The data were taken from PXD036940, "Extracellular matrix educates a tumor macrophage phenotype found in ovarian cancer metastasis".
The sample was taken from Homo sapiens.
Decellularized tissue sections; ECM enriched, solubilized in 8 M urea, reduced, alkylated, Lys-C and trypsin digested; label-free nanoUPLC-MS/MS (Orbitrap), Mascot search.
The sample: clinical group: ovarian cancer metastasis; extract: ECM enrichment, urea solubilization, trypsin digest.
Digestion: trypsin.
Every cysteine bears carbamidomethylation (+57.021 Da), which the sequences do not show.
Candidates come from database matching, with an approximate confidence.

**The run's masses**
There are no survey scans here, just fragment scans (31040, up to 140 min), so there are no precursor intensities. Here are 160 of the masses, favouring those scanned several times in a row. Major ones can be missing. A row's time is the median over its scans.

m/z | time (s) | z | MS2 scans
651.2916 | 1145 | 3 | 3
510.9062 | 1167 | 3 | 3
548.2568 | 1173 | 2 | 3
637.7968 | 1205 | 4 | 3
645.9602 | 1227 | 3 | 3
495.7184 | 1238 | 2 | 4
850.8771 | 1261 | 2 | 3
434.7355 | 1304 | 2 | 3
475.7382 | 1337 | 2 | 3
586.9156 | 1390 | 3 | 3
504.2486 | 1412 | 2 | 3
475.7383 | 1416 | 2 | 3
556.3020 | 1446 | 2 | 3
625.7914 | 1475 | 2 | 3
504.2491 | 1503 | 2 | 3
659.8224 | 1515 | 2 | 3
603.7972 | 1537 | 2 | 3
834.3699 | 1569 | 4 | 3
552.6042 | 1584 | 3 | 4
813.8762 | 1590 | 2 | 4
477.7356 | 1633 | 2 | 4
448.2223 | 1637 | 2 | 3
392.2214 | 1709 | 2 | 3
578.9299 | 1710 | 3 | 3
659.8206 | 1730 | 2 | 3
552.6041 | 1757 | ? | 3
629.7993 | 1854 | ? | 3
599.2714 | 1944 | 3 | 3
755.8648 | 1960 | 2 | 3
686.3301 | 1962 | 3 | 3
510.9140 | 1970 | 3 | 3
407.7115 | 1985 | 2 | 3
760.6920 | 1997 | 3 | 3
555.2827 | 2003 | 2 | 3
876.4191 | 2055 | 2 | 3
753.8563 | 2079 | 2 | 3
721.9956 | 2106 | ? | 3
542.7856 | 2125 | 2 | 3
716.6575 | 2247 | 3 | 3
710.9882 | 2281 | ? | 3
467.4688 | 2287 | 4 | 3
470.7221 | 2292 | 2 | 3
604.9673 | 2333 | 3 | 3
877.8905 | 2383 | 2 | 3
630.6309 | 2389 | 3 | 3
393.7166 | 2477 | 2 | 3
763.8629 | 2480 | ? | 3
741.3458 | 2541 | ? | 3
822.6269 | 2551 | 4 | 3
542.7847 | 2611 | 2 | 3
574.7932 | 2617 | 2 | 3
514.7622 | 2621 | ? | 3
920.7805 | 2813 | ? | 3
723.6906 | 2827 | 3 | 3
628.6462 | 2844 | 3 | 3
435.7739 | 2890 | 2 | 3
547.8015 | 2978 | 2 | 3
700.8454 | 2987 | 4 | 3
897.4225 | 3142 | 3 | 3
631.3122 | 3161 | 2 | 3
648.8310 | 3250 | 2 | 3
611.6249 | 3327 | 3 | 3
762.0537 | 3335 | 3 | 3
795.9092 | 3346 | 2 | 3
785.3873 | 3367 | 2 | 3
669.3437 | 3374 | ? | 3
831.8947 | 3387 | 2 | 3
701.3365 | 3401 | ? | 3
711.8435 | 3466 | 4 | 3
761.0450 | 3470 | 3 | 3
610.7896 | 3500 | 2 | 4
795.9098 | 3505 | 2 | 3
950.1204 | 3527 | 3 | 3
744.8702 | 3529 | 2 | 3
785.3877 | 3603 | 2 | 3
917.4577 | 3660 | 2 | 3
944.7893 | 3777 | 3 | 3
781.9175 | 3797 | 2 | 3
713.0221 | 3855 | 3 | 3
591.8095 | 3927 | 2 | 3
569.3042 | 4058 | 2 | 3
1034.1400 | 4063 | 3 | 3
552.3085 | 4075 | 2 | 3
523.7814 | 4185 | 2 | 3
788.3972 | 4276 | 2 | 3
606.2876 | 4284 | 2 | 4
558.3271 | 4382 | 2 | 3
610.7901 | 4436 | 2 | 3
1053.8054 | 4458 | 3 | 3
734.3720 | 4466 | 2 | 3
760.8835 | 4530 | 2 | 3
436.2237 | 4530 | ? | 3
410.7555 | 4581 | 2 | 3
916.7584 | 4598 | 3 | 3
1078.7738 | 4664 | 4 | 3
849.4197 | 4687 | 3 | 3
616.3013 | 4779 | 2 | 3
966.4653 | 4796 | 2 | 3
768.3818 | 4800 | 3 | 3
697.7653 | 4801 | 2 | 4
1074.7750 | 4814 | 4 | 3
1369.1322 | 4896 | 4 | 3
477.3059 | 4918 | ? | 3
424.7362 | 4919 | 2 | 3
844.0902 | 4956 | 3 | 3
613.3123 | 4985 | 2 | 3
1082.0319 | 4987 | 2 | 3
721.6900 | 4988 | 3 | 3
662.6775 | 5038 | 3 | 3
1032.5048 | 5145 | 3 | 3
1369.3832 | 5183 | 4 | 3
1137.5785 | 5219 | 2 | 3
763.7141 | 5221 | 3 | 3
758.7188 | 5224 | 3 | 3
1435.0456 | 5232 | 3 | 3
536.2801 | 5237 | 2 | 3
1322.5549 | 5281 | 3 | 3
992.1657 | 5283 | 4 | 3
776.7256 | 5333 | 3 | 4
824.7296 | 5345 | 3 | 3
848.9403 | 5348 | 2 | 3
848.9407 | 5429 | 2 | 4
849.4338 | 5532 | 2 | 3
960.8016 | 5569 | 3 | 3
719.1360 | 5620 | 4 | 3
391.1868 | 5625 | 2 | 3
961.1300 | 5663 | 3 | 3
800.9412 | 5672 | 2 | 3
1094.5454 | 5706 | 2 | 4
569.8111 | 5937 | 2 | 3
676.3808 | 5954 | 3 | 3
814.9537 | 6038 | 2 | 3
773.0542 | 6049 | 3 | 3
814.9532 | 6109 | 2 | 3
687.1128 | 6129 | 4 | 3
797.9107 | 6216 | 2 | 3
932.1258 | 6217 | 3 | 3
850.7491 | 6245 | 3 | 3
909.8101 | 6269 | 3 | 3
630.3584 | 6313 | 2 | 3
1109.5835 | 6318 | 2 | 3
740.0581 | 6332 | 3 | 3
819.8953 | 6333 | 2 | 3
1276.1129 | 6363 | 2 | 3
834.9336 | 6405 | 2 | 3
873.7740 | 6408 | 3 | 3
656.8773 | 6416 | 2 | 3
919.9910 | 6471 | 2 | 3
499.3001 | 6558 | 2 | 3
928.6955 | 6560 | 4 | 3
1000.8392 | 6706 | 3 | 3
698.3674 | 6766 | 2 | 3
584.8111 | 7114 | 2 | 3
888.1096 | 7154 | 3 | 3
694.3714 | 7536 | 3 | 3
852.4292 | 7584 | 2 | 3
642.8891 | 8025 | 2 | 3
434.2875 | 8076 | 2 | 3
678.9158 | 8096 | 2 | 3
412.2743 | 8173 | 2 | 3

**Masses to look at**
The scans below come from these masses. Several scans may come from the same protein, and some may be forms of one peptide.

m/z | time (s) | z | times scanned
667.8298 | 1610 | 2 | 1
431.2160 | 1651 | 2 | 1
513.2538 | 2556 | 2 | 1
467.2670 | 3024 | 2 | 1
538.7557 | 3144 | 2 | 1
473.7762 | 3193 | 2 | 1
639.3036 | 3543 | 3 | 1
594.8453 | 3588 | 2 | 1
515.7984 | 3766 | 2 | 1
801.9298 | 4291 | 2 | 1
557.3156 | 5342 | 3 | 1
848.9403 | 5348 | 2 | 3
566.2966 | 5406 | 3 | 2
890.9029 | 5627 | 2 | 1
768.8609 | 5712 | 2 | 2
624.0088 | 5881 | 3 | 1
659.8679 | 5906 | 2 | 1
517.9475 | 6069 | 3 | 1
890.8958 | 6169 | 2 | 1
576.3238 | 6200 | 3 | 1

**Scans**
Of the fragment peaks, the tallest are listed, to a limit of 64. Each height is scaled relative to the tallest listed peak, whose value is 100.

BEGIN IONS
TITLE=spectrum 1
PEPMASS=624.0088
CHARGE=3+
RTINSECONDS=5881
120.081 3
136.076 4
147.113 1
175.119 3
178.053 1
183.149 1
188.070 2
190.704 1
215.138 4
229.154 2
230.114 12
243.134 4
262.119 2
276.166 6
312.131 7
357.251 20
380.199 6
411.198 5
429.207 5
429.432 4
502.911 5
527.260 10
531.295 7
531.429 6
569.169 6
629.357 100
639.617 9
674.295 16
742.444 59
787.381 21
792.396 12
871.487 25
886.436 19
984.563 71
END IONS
Peptide matches: {"NGLNQM[+15.9949]IVIELGTNPLK": "99%"}
Source protein: Decorin (DCN, P07585)
Marked peaks:
* 147.113 = y1
* 215.138 = internal IE-CO
* 243.134 = internal IE
* 357.251 = y3
* 527.260 = b5
* 629.357 = y6
* 674.295 = b6
* 742.444 = y7
* 787.381 = b7
* 871.487 = y8
* 886.436 = b8
* 984.563 = y9

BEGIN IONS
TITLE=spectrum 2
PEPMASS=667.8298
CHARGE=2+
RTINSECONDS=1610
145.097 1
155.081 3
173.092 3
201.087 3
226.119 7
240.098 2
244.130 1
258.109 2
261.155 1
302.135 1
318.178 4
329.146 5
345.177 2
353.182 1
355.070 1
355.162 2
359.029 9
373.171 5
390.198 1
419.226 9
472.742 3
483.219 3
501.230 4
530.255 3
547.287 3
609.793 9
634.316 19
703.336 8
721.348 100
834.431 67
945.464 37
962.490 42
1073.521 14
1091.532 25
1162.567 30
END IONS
Peptide matches: {"ATAEQISSQTGNK": "99%"}
Source protein: 2,4-dienoyl-CoA reductase [(3E)-enoyl-CoA-producing], mitochondrial (DECR1, Q16698)
Marked peaks:
* 145.097 = a2
* 155.081 = b2-H2O
* 173.092 = b2
* 201.087 = internal AE
* 226.119 = b3-H2O
* 240.098 = internal EQ-H2O
* 244.130 = b3
* 258.109 = internal EQ
* 261.155 = y2
* 302.135 = internal TAE
* 318.178 = y3
* 329.146 = internal AEQ
* 345.177 = a4
* 355.162 = b4-H2O
* 373.171 = b4
* 419.226 = y4
* 472.742 = y9-H2O++
* 483.219 = b5-H2O
* 501.230 = b5
* 530.255 = y5-NH3
* 547.287 = y5
* 634.316 = y6
* 703.336 = y7-H2O
* 721.348 = y7
* 834.431 = y8
* 945.464 = y9-NH3
* 962.490 = y9
* 1073.521 = y10-H2O
* 1091.532 = y10
* 1162.567 = y11

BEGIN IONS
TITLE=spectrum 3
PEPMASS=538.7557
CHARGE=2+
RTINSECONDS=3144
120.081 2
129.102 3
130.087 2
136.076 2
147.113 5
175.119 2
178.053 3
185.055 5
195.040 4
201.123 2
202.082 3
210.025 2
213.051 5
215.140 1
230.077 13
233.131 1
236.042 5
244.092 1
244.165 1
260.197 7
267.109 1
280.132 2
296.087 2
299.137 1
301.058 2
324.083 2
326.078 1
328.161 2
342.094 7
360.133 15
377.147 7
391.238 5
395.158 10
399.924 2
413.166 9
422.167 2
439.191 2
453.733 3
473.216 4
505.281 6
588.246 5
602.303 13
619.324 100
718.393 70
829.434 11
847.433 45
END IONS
Peptide matches: {"DNEVNNMLK": "99%"}
Source protein: Laminin subunit gamma-1 (LAMC1, P11047)
Marked peaks:
* 129.102 = y1-H2O
* 130.087 = y1-NH3
* 147.113 = y1
* 202.082 = a2
* 213.051 = b2-NH3
* 230.077 = b2
* 244.092 = internal NE
* 260.197 = y2
* 328.161 = internal VNN
* 342.094 = b3-NH3
* 360.133 = internal NNM
* 391.238 = y3
* 473.216 = internal NNML
* 505.281 = y4
* 602.303 = y5-NH3
* 619.324 = y5
* 718.393 = y6
* 847.433 = y7

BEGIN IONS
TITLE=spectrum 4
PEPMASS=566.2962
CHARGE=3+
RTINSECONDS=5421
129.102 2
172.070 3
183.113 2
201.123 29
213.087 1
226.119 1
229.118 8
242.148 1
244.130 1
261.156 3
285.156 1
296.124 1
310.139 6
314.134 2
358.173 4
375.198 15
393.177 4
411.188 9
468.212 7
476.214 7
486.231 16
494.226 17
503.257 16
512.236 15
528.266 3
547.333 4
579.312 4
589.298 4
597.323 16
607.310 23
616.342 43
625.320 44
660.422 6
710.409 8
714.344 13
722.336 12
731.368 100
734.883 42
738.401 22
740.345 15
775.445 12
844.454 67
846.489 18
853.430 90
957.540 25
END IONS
Peptide matches: {"DLPPDTTLLDLQNNK": "99%"}
Source protein: Decorin (DCN, P07585)
Marked peaks:
* 129.102 = y1-H2O
* 201.123 = a2
* 213.087 = internal PD
* 229.118 = b2
* 242.148 = internal LQ
* 244.130 = y2-NH3
* 261.156 = y2
* 296.124 = internal PDT-H2O
* 310.139 = internal PPD
* 314.134 = internal PDT
* 358.173 = y3-NH3
* 375.198 = y3
* 411.188 = internal PPDT
* 486.231 = y4-NH3
* 503.257 = y4
* 512.236 = internal PPDTT
* 528.266 = internal PDTTL
* 616.342 = y5
* 625.320 = internal PPDTTL
* 714.344 = y6-NH3
* 722.336 = b7-H2O
* 731.368 = y6
* 734.883 = y13++
* 740.345 = b7
* 844.454 = y7
* 853.430 = b8
* 957.540 = y8

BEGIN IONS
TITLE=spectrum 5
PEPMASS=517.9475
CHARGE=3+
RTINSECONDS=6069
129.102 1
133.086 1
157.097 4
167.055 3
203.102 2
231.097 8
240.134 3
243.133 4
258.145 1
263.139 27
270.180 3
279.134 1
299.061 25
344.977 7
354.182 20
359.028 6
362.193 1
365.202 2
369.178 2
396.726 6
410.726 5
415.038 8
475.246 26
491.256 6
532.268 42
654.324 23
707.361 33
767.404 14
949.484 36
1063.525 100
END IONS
Peptide matches: {"RAHLNDLENIIPF": "99%"}
Source protein: Microsomal glutathione S-transferase 1 (MGST1, P10620)
Marked peaks:
* 243.133 = internal LE
* 263.139 = y2
* 354.182 = b6++
* 365.202 = b3
* 410.726 = b7++
* 475.246 = b8++
* 532.268 = b9++
* 707.361 = b6
* 949.484 = b8
* 1063.525 = b9

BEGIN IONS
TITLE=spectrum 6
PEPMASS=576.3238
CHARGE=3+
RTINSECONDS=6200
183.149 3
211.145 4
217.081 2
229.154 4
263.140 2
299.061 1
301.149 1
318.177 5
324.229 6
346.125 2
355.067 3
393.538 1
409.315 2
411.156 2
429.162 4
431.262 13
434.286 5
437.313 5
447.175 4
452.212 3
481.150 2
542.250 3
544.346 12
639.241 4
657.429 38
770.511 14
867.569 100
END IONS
Peptide matches: {"TDETISNVPILILGNK": "99%"}
Source protein: Small COPII coat GTPase SAR1A (SAR1A, Q9NR31)
Marked peaks:
* 183.149 = internal PI-CO
* 211.145 = internal PI
* 217.081 = b2
* 301.149 = y3-NH3
* 318.177 = y3
* 324.229 = internal PIL
* 346.125 = b3
* 429.162 = b4-H2O
* 431.262 = y4
* 434.286 = y8++
* 437.313 = internal PILI
* 447.175 = b4
* 542.250 = b5-H2O
* 544.346 = y5
* 657.429 = y6
* 770.511 = y7
* 867.569 = y8

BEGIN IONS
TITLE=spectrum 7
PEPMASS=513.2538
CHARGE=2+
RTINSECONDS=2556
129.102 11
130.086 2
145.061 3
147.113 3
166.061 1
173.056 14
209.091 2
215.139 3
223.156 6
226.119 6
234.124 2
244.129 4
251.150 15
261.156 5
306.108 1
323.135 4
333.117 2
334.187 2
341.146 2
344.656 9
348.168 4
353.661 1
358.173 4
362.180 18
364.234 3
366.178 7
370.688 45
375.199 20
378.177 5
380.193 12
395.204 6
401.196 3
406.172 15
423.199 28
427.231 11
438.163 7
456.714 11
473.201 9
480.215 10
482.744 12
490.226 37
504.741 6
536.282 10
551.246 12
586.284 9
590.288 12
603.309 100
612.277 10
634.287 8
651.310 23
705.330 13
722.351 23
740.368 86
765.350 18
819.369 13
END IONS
Peptide matches: {"[+43.0058]-ELHLDNNK": "90%"}
Source protein: Decorin (DCN, P07585) (or a close relative)
Marked peaks:
* 129.102 = y1-H2O
* 130.086 = y1-NH3
* 145.061 = a1
* 147.113 = y1
* 173.056 = b1
* 223.156 = internal LH-CO
* 244.129 = y2-NH3
* 251.150 = internal LH
* 261.156 = y2
* 358.173 = y3-NH3
* 364.234 = internal LHL
* 366.178 = internal HLD
* 370.688 = y6++
* 375.199 = y3
* 395.204 = a3
* 423.199 = b3
* 427.231 = y7++
* 473.201 = y4-NH3
* 490.226 = y4
* 504.741 = prec-NH3++
* 536.282 = b4
* 586.284 = y5-NH3
* 603.309 = y5
* 651.310 = b5
* 722.351 = y6-H2O
* 740.368 = y6
* 765.350 = b6

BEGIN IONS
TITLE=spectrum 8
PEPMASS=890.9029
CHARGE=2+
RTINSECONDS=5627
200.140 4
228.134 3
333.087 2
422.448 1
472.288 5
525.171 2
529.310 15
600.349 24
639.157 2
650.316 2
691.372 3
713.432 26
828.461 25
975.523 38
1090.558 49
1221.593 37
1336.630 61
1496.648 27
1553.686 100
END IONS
Peptide matches: {"NLGCDMDFDIAGPSIR": "99%"}
Source protein: Non-selective voltage-gated ion channel VDAC1 (VDAC1, P21796)
Marked peaks:
* 200.140 = a2
* 228.134 = b2
* 333.087 = internal GCD
* 472.288 = y4
* 529.310 = y5
* 600.349 = y6
* 713.432 = y7
* 828.461 = y8
* 975.523 = y9
* 1090.558 = y10
* 1221.593 = y11
* 1336.630 = y12
* 1496.648 = y13
* 1553.686 = y14

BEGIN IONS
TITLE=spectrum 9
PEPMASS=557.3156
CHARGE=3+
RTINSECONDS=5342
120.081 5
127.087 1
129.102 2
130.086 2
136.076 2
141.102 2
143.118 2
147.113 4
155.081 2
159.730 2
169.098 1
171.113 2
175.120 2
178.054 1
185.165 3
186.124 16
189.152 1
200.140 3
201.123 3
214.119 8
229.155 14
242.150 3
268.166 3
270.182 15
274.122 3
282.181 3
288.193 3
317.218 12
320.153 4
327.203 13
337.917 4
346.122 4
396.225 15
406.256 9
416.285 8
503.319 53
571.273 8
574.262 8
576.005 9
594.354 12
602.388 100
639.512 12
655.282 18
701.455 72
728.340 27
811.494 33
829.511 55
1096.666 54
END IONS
Peptide matches: {"NVLCSPGIQVVSVGIK": "99%"}
Source protein: Collagen alpha-1(VI) chain (COL6A1, P12109)
Marked peaks:
* 127.087 = internal PG-CO
* 129.102 = y1-H2O
* 130.086 = y1-NH3
* 143.118 = internal GI-CO
* 147.113 = y1
* 155.081 = internal PG
* 171.113 = internal GI
* 186.124 = a2
* 214.119 = b2
* 242.150 = internal IQ
* 268.166 = internal PGI
* 270.182 = internal VGI
* 274.122 = internal LC
* 317.218 = y3
* 327.203 = b3
* 396.225 = internal PGIQ
* 406.256 = y8-H2O++
* 416.285 = y4
* 503.319 = y5
* 574.262 = b5
* 602.388 = y6
* 701.455 = y7
* 728.340 = b7
* 829.511 = y8
* 1096.666 = y11

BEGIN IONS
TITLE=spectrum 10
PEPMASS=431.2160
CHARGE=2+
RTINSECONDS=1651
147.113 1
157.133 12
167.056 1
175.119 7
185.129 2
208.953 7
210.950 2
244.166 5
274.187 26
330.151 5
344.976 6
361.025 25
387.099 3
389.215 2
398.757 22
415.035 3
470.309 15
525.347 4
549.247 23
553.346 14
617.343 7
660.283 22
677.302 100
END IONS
Peptide matches: {"AIQCDVR": "99%"}
Source protein: 2,4-dienoyl-CoA reductase [(3E)-enoyl-CoA-producing], mitochondrial (DECR1, Q16698)
Marked peaks:
* 157.133 = a2
* 175.119 = y1
* 185.129 = b2
* 274.187 = y2
* 330.151 = y5-H2O++
* 389.215 = y3
* 549.247 = y4
* 660.283 = y5-NH3
* 677.302 = y5

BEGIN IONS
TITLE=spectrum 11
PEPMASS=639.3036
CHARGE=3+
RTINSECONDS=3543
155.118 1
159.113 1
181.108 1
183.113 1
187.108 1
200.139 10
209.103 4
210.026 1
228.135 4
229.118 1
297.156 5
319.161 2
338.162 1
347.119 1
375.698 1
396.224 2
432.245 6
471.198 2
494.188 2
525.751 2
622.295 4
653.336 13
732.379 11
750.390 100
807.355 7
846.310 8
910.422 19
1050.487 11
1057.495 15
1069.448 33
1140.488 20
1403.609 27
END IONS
Peptide matches: {"NISVVGSSDFCPPGHNTK": "90%"}
Source protein: Decorin (DCN, P07585)
Marked peaks:
* 159.113 = internal SV-CO
* 187.108 = internal SV
* 200.139 = a2
* 228.135 = b2
* 297.156 = b3-H2O
* 347.119 = internal GSSD
* 375.698 = y7++
* 396.224 = b4-H2O
* 653.336 = y6
* 732.379 = y7-H2O
* 750.390 = y7
* 910.422 = y8
* 1057.495 = y9
* 1403.609 = y13

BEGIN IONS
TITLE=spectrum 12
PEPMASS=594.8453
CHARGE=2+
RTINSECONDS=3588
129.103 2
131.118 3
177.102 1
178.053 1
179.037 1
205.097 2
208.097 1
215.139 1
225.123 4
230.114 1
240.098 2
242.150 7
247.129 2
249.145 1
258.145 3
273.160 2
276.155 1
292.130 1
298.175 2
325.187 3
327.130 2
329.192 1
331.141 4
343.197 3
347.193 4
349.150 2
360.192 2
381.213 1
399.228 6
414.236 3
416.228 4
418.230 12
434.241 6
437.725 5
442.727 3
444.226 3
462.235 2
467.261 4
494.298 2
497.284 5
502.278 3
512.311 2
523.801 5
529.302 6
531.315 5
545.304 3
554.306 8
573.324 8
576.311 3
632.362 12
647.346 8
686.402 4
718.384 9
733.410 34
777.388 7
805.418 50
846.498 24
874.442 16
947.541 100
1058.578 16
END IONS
Peptide matches: {"LQTLTTIAAEK": "99%"}
Source protein: Stomatin (STOM, P27105)
Marked peaks:
* 129.103 = y1-H2O
* 215.139 = internal TL
* 225.123 = b2-NH3
* 230.114 = internal QT
* 242.150 = b2
* 258.145 = y2-H2O
* 276.155 = y2
* 325.187 = b3-H2O
* 343.197 = b3
* 347.193 = y3
* 418.230 = y4
* 529.302 = y10-H2O++
* 531.315 = y5
* 632.362 = y6
* 733.410 = y7
* 846.498 = y8
* 947.541 = y9
* 1058.578 = y10-NH3

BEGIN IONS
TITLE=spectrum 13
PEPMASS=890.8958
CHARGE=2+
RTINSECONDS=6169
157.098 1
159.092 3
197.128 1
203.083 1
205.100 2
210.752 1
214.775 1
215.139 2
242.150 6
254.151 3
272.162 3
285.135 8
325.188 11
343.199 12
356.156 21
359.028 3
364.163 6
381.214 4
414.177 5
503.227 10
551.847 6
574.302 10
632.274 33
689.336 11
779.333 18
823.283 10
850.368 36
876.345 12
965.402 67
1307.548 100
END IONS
Peptide matches: {"AGLTMNDIDAFEFHEA": "99%"}
Source protein: Trifunctional enzyme subunit beta, mitochondrial (HADHB, P55084)
Marked peaks:
* 197.128 = internal LT-H2O
* 215.139 = internal LT
* 242.150 = b3
* 254.151 = internal GLT-H2O
* 272.162 = internal GLT
* 285.135 = internal FH
* 325.188 = b4-H2O
* 343.199 = b4
* 356.156 = y3
* 414.177 = internal EFH
* 503.227 = y4
* 632.274 = y5
* 779.333 = y6
* 850.368 = y7
* 965.402 = y8
* 1307.548 = y11

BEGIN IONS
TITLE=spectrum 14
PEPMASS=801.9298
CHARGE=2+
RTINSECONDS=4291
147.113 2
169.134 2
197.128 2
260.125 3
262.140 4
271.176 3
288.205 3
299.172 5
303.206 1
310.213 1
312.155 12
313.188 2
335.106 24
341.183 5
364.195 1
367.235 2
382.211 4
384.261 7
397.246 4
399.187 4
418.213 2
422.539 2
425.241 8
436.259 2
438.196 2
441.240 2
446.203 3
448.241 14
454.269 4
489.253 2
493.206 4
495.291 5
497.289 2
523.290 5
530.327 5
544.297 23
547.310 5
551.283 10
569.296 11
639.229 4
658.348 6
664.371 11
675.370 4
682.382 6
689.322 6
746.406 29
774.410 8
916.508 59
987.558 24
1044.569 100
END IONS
Peptide matches: {"LGAGLM[+15.9949]GAGIAQVSVDK": "99%"}
Source protein: Trifunctional enzyme subunit alpha, mitochondrial (HADHA, P40939)
Marked peaks:
* 147.113 = y1
* 262.140 = y2
* 271.176 = a4
* 299.172 = b4
* 313.188 = internal IAQ
* 448.241 = y4
* 495.291 = b6-CH4SO
* 547.310 = y5
* 658.348 = y6-NH3
* 675.370 = y6
* 746.406 = y7
* 916.508 = y9
* 987.558 = y10
* 1044.569 = y11

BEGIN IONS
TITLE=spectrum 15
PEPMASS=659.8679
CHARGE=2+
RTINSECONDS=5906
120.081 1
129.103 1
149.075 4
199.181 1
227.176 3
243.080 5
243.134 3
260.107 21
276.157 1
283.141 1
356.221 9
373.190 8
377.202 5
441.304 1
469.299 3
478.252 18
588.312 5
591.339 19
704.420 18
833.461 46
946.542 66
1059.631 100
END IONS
Peptide matches: {"MQLLEIITTEK": "99%"}
Source protein: Trifunctional enzyme subunit alpha, mitochondrial (HADHA, P40939)
Marked peaks:
* 129.103 = y1-H2O
* 199.181 = internal LL-CO
* 227.176 = internal LL
* 243.080 = b2-NH3
* 243.134 = internal LE
* 260.107 = b2
* 276.157 = y2
* 356.221 = internal LLE
* 373.190 = b3
* 377.202 = y3
* 469.299 = internal LLEI
* 478.252 = y4
* 591.339 = y5
* 704.420 = y6
* 833.461 = y7
* 946.542 = y8
* 1059.631 = y9

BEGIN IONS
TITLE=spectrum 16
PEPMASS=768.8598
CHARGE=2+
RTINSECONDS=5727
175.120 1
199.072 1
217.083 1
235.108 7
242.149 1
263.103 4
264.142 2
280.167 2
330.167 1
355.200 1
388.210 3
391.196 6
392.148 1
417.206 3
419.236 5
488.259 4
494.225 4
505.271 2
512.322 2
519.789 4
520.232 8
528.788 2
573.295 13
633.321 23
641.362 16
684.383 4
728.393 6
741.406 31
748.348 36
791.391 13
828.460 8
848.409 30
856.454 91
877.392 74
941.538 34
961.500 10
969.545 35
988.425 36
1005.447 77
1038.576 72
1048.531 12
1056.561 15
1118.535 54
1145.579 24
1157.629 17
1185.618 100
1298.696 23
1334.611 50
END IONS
Peptide matches: {"DFEPSLGP[+15.9949]VCPFR": "35%"}
Source protein: Decorin (DCN, P07585), if the peptide is right
Marked peaks:
* 175.120 = y1
* 235.108 = a2
* 263.103 = b2
* 392.148 = b3
* 419.236 = y3
* 573.295 = y10++
* 791.391 = y6
* 848.409 = y7
* 961.500 = y8
* 1048.531 = y9
* 1145.579 = y10

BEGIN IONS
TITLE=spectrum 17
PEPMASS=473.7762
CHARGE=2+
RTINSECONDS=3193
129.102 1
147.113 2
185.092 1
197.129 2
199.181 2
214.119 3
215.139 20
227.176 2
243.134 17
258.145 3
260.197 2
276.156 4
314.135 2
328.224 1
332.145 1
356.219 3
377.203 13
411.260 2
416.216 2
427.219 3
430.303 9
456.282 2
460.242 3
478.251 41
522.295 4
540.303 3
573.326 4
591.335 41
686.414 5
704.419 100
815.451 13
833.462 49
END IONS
Against scan 15, the neutral mass is about 372.18 Da lighter. Shared peaks include scan 15's y2, y3, y4, y5, y6 and y7.
Peptide matches: {"LEIITTEK": "99%"}
Source protein: Trifunctional enzyme subunit alpha, mitochondrial (HADHA, P40939)
Marked peaks:
* 129.102 = y1-H2O
* 147.113 = y1
* 199.181 = internal II-CO
* 215.139 = a2
* 227.176 = internal II
* 243.134 = b2
* 258.145 = y2-H2O
* 276.156 = y2
* 314.135 = internal TTE-H2O
* 328.224 = a3
* 332.145 = internal TTE
* 356.219 = b3
* 377.203 = y3
* 460.242 = y4-H2O
* 478.251 = y4
* 573.326 = y5-H2O
* 591.335 = y5
* 686.414 = y6-H2O
* 704.419 = y6
* 815.451 = y7-H2O
* 833.462 = y7

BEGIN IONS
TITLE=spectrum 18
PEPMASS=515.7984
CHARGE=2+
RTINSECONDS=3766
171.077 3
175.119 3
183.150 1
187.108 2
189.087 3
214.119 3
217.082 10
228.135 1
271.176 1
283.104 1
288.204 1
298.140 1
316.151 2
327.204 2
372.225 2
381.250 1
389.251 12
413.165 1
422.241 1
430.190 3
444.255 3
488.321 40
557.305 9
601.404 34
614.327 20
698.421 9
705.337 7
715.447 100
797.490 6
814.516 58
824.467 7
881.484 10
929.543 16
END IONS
Peptide matches: {"TDVNIVTIR": "99%"}
Source protein: Isocitrate dehydrogenase [NAD] subunit alpha, mitochondrial (IDH3A, P50213)
Marked peaks:
* 175.119 = y1
* 189.087 = a2
* 214.119 = internal VN
* 217.082 = b2
* 228.135 = internal NI
* 271.176 = y2-NH3
* 288.204 = y2
* 298.140 = b3-H2O
* 316.151 = b3
* 327.204 = internal VNI
* 372.225 = y3-NH3
* 389.251 = y3
* 413.165 = b4-NH3
* 430.190 = b4
* 488.321 = y4
* 601.404 = y5
* 698.421 = y6-NH3
* 715.447 = y6
* 797.490 = y7-NH3
* 814.516 = y7
* 929.543 = y8

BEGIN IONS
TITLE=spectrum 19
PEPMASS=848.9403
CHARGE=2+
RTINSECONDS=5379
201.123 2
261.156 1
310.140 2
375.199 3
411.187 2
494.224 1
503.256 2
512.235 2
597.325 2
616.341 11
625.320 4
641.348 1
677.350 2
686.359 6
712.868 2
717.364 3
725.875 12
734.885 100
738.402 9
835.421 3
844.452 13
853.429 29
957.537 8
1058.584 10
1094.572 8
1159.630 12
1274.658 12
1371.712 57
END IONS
The same neutral mass as scan 4, at another charge. Recurring here: that scan's b8, y2, y3, y4, y5, y7, y8 and y13++.
Peptide matches: {"DLPPDTTLLDLQNNK": "99%"}
Source protein: Decorin (DCN, P07585)
Marked peaks:
* 201.123 = a2
* 261.156 = y2
* 310.140 = internal PPD
* 375.199 = y3
* 411.187 = internal PPDT
* 503.256 = y4
* 512.235 = internal PPDTT
* 616.341 = y5
* 625.320 = internal PPDTTL
* 641.348 = internal PDTTLL
* 677.350 = y12-H2O++
* 686.359 = y12++
* 725.875 = y13-H2O++
* 734.885 = y13++
* 835.421 = b8-H2O
* 844.452 = y7
* 853.429 = b8
* 957.537 = y8
* 1058.584 = y9
* 1159.630 = y10
* 1274.658 = y11
* 1371.712 = y12

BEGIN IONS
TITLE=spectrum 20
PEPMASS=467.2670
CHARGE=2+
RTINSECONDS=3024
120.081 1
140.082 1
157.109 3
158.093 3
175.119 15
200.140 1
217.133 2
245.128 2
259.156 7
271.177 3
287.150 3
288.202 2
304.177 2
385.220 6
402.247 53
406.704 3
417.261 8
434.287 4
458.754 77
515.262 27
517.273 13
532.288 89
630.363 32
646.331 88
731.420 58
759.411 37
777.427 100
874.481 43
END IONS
Peptide matches: {"RFIDNLR": "99%"}
Source protein: Collagen alpha-1(VI) chain (COL6A1, P12109)
Marked peaks:
* 120.081 = imm. F
* 157.109 = y1-H2O
* 158.093 = y1-NH3
* 175.119 = y1
* 271.177 = y2-NH3
* 287.150 = b2-NH3
* 288.202 = y2
* 304.177 = b2
* 385.220 = y3-NH3
* 402.247 = y3
* 417.261 = b3
* 458.754 = prec-NH3++
* 515.262 = b4-NH3
* 517.273 = y4
* 532.288 = b4
* 630.363 = y5
* 646.331 = b5
* 731.420 = a6
* 759.411 = b6
* 777.427 = y6

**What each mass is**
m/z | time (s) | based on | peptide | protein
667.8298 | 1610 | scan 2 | ATAEQISSQTGNK | DECR1
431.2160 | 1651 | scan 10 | AIQCDVR | DECR1
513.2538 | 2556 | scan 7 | [+43.0058]-ELHLDNNK | DCN (or a close relative)
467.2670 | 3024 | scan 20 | RFIDNLR | COL6A1
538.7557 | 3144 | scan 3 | DNEVNNMLK | LAMC1
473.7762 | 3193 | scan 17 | LEIITTEK | HADHA
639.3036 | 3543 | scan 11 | NISVVGSSDFCPPGHNTK | DCN
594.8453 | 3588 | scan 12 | LQTLTTIAAEK | STOM
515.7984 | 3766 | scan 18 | TDVNIVTIR | IDH3A
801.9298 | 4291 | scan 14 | LGAGLM[+15.9949]GAGIAQVSVDK | HADHA
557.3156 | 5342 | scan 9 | NVLCSPGIQVVSVGIK | COL6A1
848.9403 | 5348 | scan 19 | DLPPDTTLLDLQNNK | DCN
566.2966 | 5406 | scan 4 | DLPPDTTLLDLQNNK | DCN
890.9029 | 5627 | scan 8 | NLGCDMDFDIAGPSIR | VDAC1
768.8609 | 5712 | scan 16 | DFEPSLGP[+15.9949]VCPFR (only a guess) | DCN, if the peptide is right
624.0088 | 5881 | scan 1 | NGLNQM[+15.9949]IVIELGTNPLK | DCN
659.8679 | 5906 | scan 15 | MQLLEIITTEK | HADHA
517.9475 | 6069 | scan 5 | RAHLNDLENIIPF | MGST1
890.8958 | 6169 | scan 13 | AGLTMNDIDAFEFHEA | HADHB
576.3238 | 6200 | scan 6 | TDETISNVPILILGNK | SAR1A

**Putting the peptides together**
- Scans 1, 4, 7, 11 and 19: 4 peptides of Decorin (DCN, P07585). These scans cover residues 78-92, 171-187, 273-280 and 303-320 of its 359 residues. 1 of the peptides could also come from a close relative. Scan 16 may belong here too.
- Scans 2 and 10: 2 peptides of 2,4-dienoyl-CoA reductase [(3E)-enoyl-CoA-producing], mitochondrial (DECR1, Q16698). These scans cover residues 98-110 and 113-119 of its 335 residues.
- Scans 9 and 20: 2 peptides of Collagen alpha-1(VI) chain (COL6A1, P12109). These scans cover residues 68-74 and 742-757 of its 1028 residues.
- Scans 14, 15 and 17: 3 peptides of Trifunctional enzyme subunit alpha, mitochondrial (HADHA, P40939). These scans cover residues 367-383 and 506-516 of its 763 residues.